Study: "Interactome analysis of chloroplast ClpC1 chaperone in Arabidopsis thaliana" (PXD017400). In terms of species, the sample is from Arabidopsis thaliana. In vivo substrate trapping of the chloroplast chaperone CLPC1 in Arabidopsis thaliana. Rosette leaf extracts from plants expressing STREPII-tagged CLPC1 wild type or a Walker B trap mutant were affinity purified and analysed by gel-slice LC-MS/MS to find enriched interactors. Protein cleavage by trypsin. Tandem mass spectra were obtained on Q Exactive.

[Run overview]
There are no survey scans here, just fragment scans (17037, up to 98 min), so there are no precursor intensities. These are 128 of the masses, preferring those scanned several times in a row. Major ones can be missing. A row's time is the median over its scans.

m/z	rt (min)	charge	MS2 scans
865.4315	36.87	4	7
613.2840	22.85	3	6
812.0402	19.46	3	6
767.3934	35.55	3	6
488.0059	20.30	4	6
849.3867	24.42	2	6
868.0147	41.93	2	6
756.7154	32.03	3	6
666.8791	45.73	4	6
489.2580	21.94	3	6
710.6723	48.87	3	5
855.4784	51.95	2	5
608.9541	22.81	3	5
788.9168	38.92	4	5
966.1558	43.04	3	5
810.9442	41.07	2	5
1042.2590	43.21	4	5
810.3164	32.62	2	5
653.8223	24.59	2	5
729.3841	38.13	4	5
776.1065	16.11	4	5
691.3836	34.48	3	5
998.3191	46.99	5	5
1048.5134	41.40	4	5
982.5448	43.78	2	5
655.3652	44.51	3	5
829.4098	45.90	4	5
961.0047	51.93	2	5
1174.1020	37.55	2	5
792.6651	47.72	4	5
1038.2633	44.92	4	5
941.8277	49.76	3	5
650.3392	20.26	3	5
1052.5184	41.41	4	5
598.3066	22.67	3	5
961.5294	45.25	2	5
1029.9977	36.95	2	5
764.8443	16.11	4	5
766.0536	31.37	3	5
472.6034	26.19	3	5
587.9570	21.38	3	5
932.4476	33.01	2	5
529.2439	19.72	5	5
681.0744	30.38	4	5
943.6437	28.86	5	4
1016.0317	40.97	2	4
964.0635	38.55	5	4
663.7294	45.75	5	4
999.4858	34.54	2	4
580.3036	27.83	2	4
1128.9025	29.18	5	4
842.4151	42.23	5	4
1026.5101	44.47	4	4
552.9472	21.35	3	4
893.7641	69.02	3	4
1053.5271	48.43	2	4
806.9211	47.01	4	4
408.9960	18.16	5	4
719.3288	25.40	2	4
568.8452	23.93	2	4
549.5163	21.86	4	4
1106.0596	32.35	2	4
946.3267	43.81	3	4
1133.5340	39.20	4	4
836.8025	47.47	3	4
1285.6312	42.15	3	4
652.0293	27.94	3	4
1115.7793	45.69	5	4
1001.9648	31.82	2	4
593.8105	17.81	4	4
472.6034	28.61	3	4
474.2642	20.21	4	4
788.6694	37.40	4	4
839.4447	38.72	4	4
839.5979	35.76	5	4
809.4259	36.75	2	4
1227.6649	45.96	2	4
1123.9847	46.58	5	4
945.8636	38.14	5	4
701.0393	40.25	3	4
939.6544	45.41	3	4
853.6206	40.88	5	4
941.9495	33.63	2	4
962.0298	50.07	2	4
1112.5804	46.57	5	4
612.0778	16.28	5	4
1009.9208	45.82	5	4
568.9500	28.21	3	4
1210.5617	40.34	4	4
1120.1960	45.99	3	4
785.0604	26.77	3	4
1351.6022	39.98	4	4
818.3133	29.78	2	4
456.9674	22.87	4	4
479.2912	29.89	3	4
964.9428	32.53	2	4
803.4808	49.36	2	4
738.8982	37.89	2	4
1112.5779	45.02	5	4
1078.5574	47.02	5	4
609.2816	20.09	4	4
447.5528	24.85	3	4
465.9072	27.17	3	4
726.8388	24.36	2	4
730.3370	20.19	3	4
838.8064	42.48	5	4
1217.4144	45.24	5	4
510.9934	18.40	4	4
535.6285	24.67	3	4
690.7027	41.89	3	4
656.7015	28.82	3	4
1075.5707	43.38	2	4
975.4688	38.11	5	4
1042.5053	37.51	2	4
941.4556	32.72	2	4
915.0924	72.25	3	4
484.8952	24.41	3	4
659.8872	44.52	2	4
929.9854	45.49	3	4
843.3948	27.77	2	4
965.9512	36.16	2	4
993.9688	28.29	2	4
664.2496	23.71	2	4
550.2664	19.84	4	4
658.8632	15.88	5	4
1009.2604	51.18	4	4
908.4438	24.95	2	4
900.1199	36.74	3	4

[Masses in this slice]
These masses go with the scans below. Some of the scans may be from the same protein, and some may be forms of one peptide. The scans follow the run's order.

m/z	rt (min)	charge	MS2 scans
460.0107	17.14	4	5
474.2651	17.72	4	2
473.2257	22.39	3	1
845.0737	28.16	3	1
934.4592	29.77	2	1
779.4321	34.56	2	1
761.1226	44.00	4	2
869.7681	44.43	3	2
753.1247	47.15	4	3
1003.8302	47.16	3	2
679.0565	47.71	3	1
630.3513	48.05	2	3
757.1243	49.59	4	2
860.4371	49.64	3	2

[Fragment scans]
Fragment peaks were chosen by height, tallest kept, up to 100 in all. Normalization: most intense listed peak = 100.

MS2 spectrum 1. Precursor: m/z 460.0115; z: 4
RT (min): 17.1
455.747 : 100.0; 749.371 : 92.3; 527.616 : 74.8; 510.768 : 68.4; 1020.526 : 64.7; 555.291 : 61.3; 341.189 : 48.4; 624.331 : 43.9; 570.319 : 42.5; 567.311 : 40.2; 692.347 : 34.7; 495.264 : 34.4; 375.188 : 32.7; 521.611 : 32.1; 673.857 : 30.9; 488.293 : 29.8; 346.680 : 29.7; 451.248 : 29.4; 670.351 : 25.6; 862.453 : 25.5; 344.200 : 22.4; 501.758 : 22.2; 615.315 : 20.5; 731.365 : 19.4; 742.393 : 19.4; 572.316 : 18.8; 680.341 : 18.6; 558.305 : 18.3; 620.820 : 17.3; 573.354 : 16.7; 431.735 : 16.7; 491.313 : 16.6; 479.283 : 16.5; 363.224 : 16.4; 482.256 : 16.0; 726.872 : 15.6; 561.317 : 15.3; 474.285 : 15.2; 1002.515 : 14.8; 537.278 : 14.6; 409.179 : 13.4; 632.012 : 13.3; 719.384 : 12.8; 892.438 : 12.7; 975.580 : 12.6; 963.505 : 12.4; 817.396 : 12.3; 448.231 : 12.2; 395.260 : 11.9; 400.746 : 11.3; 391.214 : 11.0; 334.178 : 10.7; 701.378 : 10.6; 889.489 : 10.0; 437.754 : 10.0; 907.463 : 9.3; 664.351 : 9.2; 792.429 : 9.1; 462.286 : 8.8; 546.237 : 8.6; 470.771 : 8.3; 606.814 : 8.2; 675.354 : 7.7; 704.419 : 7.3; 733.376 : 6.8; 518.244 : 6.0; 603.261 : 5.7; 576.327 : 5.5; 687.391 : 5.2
Top hit: KKPHVNIGTIGHVDHGK (confidence 99%)
Source protein: Elongation factor Tu, chloroplastic (TUFA, P17745)
Explained peaks: y3 at 341.189; y5 at 555.291; y6 at 692.347; y6++ at 346.680; y7 at 749.371; y7++ at 375.188; y8 at 862.453; y8++ at 431.735; y9 at 963.505; y9++ at 482.256; y10 at 1020.526; y10++ at 510.768; y11++ at 567.311; y12++ at 624.331; y13++ at 673.857; y14++ at 742.393; y14+++ at 495.264; y15+++ at 527.616; y16+++ at 570.319; b4 at 491.313; b6 at 704.419; b9 at 975.580; b9++ at 488.293; b11++ at 573.354; y5-H2O at 537.278; y7-H2O at 731.365; y10-H2O at 1002.515; y10-H2O++ at 501.758; y11-H2O++ at 558.305; y12-H2O++ at 615.315; y14-H2O++ at 733.376; b4-NH3 at 474.285; b6-NH3 at 687.391; b6-NH3++ at 344.200; b7-NH3++ at 400.746; b9-H2O++ at 479.283; prec-NH3++++ at 455.747; internal PHVN at 448.231; internal KPHV at 462.286; internal PHVNI at 561.317

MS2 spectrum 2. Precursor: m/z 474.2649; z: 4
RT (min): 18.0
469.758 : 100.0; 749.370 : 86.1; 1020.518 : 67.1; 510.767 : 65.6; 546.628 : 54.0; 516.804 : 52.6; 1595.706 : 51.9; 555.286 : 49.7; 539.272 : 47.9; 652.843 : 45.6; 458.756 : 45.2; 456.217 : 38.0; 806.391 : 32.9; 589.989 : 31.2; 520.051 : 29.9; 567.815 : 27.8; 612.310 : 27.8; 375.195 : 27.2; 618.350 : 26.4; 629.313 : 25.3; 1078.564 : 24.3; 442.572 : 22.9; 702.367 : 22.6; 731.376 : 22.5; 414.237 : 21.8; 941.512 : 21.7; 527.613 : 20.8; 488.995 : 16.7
Top hit: no reliable match

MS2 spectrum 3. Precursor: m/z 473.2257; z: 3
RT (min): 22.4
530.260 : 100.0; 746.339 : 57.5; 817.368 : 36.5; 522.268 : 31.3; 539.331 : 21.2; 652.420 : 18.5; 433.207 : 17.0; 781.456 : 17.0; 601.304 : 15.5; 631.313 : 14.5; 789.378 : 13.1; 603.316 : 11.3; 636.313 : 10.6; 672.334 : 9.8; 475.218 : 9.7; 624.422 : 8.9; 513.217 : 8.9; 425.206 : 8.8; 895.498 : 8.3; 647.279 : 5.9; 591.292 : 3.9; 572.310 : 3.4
Top hit: KYD[Dehydrated]EIDAAPEER (confidence 25%) or KYDE[Dehydrated]IDAAPEER (confidence 10%) or other (confidence 65%)
Source protein: Elongation factor Tu, chloroplastic (TUFA, P17745), if the peptide is right
Explained peaks under the best match: y3 at 433.207; y4 at 530.260; y5 at 601.304; y6 at 672.334; b5 at 631.313; b6 at 746.339; b7 at 817.368; a5 at 603.316; a7 at 789.378

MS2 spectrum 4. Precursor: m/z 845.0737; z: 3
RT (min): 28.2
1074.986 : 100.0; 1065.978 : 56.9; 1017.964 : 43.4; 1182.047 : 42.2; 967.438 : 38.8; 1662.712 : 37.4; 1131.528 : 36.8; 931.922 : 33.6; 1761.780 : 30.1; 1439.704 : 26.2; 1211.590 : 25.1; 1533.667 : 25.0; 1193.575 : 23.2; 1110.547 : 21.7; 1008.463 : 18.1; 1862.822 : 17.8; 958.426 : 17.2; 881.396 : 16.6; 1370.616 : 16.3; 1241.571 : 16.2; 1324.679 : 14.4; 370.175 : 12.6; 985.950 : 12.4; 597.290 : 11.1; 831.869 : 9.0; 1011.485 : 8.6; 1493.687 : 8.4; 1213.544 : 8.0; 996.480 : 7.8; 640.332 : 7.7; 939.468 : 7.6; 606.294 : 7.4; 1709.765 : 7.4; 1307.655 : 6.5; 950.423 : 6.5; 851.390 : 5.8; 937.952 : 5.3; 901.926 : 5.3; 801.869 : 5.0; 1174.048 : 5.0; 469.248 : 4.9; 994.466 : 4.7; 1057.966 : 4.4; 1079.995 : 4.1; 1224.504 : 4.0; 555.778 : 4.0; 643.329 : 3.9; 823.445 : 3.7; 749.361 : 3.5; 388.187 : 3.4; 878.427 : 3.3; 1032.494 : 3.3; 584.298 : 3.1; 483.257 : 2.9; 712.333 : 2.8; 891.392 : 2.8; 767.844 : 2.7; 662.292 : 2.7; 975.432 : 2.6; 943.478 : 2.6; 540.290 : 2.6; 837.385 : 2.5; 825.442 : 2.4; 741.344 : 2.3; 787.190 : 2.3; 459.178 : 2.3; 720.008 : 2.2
Top hit: GITINTATVEYETENRHYAHVD (confidence 99%)
Source protein: Elongation factor Tu, chloroplastic (TUFA, P17745)
Explained peaks: y3 at 370.175; y6 at 741.344; y8 at 1011.485; y10 at 1241.571; y11 at 1370.616; y12 at 1533.667; y13 at 1662.712; y13++ at 831.869; y14 at 1761.780; y14++ at 881.396; y15 at 1862.822; y15++ at 931.922; y16++ at 967.438; y17++ at 1017.964; y18++ at 1074.986; y19++ at 1131.528; y20++ at 1182.047; y8-NH3 at 994.466; y16-H2O++ at 958.426; y18-H2O++ at 1065.978; internal NTAT at 388.187

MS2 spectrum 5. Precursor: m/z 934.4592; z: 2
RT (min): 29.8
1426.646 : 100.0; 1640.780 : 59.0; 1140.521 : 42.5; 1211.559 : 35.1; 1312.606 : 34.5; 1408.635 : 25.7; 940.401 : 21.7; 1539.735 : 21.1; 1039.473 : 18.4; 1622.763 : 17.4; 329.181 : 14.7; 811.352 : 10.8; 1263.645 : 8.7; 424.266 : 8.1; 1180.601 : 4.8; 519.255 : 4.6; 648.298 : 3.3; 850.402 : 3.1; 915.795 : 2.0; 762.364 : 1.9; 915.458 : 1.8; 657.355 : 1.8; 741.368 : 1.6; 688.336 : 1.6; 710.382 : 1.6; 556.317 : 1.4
Top hit: [Carbamidomethyl]-GITINTATVEYETENR (confidence 70%) or other (confidence 30%)
Source protein: Elongation factor Tu, chloroplastic (TUFA, P17745), if the peptide is right
Explained peaks: y4 at 519.255; y5 at 648.298; y6 at 811.352; y7 at 940.401; y8 at 1039.473; y9 at 1140.521; y10 at 1211.559; y11 at 1312.606; y12 at 1426.646; y13 at 1539.735; y14 at 1640.780; b3 at 329.181; b5 at 556.317; b6 at 657.355; y12-H2O at 1408.635; y14-H2O at 1622.763; b7-H2O at 710.382

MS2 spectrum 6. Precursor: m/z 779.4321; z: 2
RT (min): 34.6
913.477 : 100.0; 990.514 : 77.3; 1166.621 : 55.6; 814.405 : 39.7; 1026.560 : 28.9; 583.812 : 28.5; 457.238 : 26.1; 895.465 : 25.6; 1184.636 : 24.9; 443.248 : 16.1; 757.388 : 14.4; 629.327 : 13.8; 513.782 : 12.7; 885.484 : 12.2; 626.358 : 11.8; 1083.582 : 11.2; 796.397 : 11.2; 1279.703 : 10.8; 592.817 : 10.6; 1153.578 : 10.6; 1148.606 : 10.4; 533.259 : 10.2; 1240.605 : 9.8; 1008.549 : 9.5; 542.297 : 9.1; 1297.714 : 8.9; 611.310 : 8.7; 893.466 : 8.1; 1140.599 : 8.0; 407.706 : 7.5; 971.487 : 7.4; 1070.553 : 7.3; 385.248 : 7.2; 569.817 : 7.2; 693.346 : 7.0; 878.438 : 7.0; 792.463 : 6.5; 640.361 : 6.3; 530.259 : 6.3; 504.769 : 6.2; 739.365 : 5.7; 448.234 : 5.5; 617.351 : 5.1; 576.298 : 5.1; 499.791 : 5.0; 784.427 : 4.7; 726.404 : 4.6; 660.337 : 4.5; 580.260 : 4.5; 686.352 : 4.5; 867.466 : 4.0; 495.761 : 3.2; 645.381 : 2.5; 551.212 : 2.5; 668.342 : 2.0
Top hit: EGGK[Carbamidomethyl]TVGAGVIGTILE (confidence 50%) or E[Carbamidomethyl]GGKTVGAGVIGTILE (confidence 15%) or [Carbamidomethyl]-EGGKTVGAGVIGTILE (confidence 5%) or other (confidence 30%)
Source protein: Elongation factor Tu, chloroplastic (TUFA, P17745), if the peptide is right
Explained peaks under the best match: y6 at 645.381; b5 at 530.259; b6 at 629.327; b7 at 686.352; b8 at 757.388; b9 at 814.405; b9++ at 407.706; b10 at 913.477; b10++ at 457.238; b11 at 1026.560; b11++ at 513.782; b12 at 1083.582; b12++ at 542.297; b13 at 1184.636; b13++ at 592.817; b14 at 1297.714; b6-H2O at 611.310; b7-H2O at 668.342; b8-H2O at 739.365; b9-H2O at 796.397; b10-H2O at 895.465; b10-H2O++ at 448.234; b11-H2O at 1008.549; b11-H2O++ at 504.769; b13-H2O at 1166.621; b13-H2O++ at 583.812; b14-H2O at 1279.703; b14-H2O++ at 640.361; a10 at 885.484; internal IGTI at 385.248

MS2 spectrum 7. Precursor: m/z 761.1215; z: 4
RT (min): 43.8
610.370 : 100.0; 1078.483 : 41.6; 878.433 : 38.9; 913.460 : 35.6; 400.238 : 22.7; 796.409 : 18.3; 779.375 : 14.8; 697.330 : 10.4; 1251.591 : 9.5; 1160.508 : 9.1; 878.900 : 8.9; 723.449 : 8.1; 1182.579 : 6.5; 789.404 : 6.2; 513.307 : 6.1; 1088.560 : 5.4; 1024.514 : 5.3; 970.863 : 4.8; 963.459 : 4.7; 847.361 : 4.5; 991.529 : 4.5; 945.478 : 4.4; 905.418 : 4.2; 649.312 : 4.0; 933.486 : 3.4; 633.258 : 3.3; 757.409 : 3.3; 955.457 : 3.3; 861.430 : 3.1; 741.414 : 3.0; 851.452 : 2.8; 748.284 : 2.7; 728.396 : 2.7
Top hit: GDNKW[Dioxidation]VDKIYELM[Oxidation]DAVDDYIPIPQR (confidence 35%) or other (confidence 65%)
Source protein: Elongation factor Tu, chloroplastic (TUFA, P17745), if the peptide is right
Explained peaks: y3 at 400.238; y4 at 513.307; y5 at 610.370; y6 at 723.449; b5 at 633.258; b7 at 847.361; b10 at 1251.591; b16++ at 963.459; b18++ at 1078.483; b15-NH3++ at 905.418

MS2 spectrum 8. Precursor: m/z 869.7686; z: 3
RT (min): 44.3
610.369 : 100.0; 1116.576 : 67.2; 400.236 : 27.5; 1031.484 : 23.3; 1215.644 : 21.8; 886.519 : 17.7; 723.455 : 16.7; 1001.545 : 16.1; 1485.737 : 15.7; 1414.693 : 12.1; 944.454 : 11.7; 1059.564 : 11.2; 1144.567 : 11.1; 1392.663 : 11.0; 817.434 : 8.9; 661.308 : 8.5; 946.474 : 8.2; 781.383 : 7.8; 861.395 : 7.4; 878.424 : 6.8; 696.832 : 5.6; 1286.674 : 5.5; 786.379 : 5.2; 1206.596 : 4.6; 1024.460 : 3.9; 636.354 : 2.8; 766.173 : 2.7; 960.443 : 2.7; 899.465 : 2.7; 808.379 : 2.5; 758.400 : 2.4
Top hit: [Formyl]-WVDKIYELMDAVDDYIPIPQR (confidence 25%) or other (confidence 75%)
Source protein: Elongation factor Tu, chloroplastic (TUFA, P17745), if the peptide is right
Explained peaks: y3 at 400.236; y5 at 610.369; y6 at 723.455; y7 at 886.519; y8 at 1001.545; y9 at 1116.576; y10 at 1215.644; y11 at 1286.674; b9 at 1206.596; b10++ at 661.308; b11 at 1392.663; b11++ at 696.832; b14++ at 861.395; b7-H2O at 944.454

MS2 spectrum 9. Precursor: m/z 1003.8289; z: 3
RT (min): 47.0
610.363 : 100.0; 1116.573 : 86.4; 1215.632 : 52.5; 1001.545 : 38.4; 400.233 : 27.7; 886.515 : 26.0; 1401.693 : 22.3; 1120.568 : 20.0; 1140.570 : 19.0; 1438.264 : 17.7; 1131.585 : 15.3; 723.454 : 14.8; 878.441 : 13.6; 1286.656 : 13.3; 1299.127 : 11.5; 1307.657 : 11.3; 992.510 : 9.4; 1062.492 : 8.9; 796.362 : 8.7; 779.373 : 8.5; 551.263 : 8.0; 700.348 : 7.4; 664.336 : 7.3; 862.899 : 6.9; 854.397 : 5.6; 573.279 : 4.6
Top hit: GDNKWVDKIYELM[Oxidation]DAVDDYIPIPQR (confidence 90%)
Source protein: Elongation factor Tu, chloroplastic (TUFA, P17745)
Explained peaks: y3 at 400.233; y5 at 610.363; y6 at 723.454; y7 at 886.515; y8 at 1001.545; y9 at 1116.573; y10 at 1215.632; y11 at 1286.656; y12 at 1401.693; b6 at 700.348; b18++ at 1062.492; b13-NH3++ at 796.362

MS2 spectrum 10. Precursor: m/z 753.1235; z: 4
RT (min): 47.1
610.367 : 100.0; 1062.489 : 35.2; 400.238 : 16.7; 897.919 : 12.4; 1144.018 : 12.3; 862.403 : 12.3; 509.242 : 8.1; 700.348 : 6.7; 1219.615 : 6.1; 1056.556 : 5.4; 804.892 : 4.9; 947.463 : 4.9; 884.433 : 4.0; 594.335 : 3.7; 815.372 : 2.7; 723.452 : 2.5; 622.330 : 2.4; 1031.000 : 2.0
The same neutral mass as scan 9, in a different charge state and at about the same time. Shared peaks include that scan's b6, b18++, y3, y5 and y6.
Top hit: GDNKWVDKIYELM[Oxidation]DAVDDYIPIPQR (confidence 99%)
Source protein: Elongation factor Tu, chloroplastic (TUFA, P17745)
Explained peaks: y3 at 400.238; y5 at 610.367; y6 at 723.452; b6 at 700.348; b7 at 815.372; b9 at 1056.556; b10 at 1219.615; b13++ at 804.892; b14++ at 862.403; b15++ at 897.919; b16++ at 947.463; b18++ at 1062.489; b19++ at 1144.018

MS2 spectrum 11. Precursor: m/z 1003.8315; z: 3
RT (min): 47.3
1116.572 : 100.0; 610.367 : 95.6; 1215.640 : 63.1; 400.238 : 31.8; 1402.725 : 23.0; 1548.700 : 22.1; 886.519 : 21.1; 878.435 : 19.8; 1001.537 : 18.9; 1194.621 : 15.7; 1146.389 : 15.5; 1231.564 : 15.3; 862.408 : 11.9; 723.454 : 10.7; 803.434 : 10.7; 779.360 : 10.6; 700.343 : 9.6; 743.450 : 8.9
Same neutral mass as scan 10, at another charge and at about the same time. Shared peaks include scan 10's b6, b14++, y5 and y6.
Top hit: GDNKWVDKIYELM[Oxidation]DAVDDYIPIPQR (confidence 90%)
Source protein: Elongation factor Tu, chloroplastic (TUFA, P17745)
Explained peaks: y5 at 610.367; y6 at 723.454; y7 at 886.519; y8 at 1001.537; y9 at 1116.572; y10 at 1215.640; b6 at 700.343; b14++ at 862.408

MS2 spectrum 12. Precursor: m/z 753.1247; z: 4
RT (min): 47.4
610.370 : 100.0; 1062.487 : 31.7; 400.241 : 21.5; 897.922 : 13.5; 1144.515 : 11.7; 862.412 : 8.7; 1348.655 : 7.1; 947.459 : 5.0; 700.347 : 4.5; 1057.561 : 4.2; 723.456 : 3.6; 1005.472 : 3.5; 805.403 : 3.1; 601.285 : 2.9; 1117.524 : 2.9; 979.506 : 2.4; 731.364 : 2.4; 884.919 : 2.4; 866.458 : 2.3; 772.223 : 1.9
The same neutral mass as scan 11, in a different charge state and at about the same time. Recurring here: that scan's b6, b14++, y5 and y6.
Top hit: GDNKWVDKIYELM[Oxidation]DAVDDYIPIPQR (confidence 90%)
Source protein: Elongation factor Tu, chloroplastic (TUFA, P17745)
Explained peaks: y5 at 610.370; y6 at 723.456; b6 at 700.347; b11 at 1348.655; b12++ at 731.364; b14++ at 862.412; b15++ at 897.922; b16++ at 947.459; b18++ at 1062.487

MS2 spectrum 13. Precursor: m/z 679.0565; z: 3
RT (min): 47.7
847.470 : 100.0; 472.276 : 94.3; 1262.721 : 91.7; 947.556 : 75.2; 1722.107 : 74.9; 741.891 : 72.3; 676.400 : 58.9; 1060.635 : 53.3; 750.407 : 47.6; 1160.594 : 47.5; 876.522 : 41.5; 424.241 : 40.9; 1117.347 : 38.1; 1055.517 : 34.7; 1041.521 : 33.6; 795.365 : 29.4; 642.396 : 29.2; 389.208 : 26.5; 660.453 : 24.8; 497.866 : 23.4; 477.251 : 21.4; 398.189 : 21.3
Top hit: TTLTAALTMALASIGSSVAKK (confidence 90%)
Source protein: Elongation factor Tu, chloroplastic (TUFA, P17745)
Explained peaks: y7 at 676.400; y9 at 876.522; y10 at 947.556; y11 at 1060.635; y13 at 1262.721

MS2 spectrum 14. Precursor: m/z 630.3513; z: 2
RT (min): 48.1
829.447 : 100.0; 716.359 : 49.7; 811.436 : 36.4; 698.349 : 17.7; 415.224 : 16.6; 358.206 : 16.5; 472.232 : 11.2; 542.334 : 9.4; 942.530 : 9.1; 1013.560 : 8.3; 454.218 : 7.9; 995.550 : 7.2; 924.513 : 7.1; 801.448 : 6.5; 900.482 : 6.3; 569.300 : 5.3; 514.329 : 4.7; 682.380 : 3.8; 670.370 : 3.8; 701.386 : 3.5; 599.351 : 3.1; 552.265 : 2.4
Top hit: QTELPFLLAVE (confidence 99%)
Source protein: Elongation factor Tu, chloroplastic (TUFA, P17745)
Explained peaks: b4 at 472.232; b5 at 569.300; b6 at 716.359; b7 at 829.447; b8 at 942.530; b9 at 1013.560; b5-NH3 at 552.265; b6-H2O at 698.349; b7-H2O at 811.436; b8-H2O at 924.513; b9-H2O at 995.550; a7 at 801.448; internal PFLLA at 542.334

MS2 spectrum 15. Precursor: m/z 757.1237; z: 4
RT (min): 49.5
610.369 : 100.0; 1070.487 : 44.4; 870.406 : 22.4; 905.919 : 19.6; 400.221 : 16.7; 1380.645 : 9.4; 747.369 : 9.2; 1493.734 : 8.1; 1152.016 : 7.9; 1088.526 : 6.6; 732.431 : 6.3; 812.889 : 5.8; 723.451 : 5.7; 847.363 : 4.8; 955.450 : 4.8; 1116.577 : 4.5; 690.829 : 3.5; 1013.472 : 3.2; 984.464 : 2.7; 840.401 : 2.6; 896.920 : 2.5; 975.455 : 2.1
Against scan 11, this peptide measures about 15.99 Da heavier. The peaks in common include that scan's y5, y6 and y9. Shifted by that mass, divided by the ion's charge: scan 11's b14++ to 870.406.
Top hit: GDNKW[Dioxidation]VDKIYELMDAVDDYIPIPQR (confidence 80%) or other (confidence 20%)
Source protein: Elongation factor Tu, chloroplastic (TUFA, P17745), if the peptide is right
Explained peaks: y5 at 610.369; y6 at 723.451; y9 at 1116.577; b7 at 847.363; b8 at 975.455; b9 at 1088.526; b11 at 1380.645; b11++ at 690.829; b12 at 1493.734; b12++ at 747.369; b13++ at 812.889; b14++ at 870.406; b15++ at 905.919; b16++ at 955.450; b18++ at 1070.487; b19++ at 1152.016; b15-H2O++ at 896.920

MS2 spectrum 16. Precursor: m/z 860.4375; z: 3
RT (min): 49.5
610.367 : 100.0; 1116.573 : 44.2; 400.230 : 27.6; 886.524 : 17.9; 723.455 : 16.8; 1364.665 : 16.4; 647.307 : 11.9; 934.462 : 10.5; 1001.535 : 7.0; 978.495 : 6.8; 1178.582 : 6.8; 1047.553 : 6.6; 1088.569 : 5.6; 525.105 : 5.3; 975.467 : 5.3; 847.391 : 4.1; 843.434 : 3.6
Against scan 9, the neutral mass is about 430.17 Da lighter. Shared peaks include scan 9's y3, y5, y6, y7, y8 and y9. Moved by the same mass, divided by the ion's charge: that scan's b18++ to 847.391 (b14++ here).
Top hit: WVDKIYELMDAVDDYIPIPQR (confidence 99%)
Source protein: Elongation factor Tu, chloroplastic (TUFA, P17745)
Explained peaks: y3 at 400.230; y5 at 610.367; y6 at 723.455; y7 at 886.524; y8 at 1001.535; y9 at 1116.573; b7 at 934.462; b8 at 1047.553; b9 at 1178.582; b10++ at 647.307; b11 at 1364.665; b14++ at 847.391

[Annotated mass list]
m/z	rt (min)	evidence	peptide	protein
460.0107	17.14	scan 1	KKPHVNIGTIGHVDHGK	TUFA
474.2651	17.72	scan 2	unknown	-
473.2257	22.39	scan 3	KYD[Dehydrated]EIDAAPEER (only a guess)	TUFA, if the peptide is right
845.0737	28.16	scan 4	GITINTATVEYETENRHYAHVD	TUFA
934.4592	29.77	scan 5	[Carbamidomethyl]-GITINTATVEYETENR (uncertain)	TUFA, if the peptide is right
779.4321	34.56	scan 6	EGGK[Carbamidomethyl]TVGAGVIGTILE (only a guess)	TUFA, if the peptide is right
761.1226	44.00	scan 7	GDNKW[Dioxidation]VDKIYELM[Oxidation]DAVDDYIPIPQR (only a guess)	TUFA, if the peptide is right
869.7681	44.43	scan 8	[Formyl]-WVDKIYELMDAVDDYIPIPQR (only a guess)	TUFA, if the peptide is right
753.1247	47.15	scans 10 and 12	GDNKWVDKIYELM[Oxidation]DAVDDYIPIPQR	TUFA
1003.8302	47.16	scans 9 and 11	GDNKWVDKIYELM[Oxidation]DAVDDYIPIPQR	TUFA
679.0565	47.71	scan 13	TTLTAALTMALASIGSSVAKK	TUFA
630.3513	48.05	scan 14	QTELPFLLAVE	TUFA
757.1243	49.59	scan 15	GDNKW[Dioxidation]VDKIYELMDAVDDYIPIPQR (uncertain)	TUFA, if the peptide is right
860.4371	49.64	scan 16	WVDKIYELMDAVDDYIPIPQR	TUFA

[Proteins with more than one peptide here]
- Scans 1, 4, 9, 10, 11, 12, 13, 14 and 16: 6 peptides of Elongation factor Tu, chloroplastic (TUFA, P17745). These scans cover residues 76-113, 127-148 and 258-293 of its 476 residues. Scans 3, 5, 6, 7, 8 and 15 may belong here too.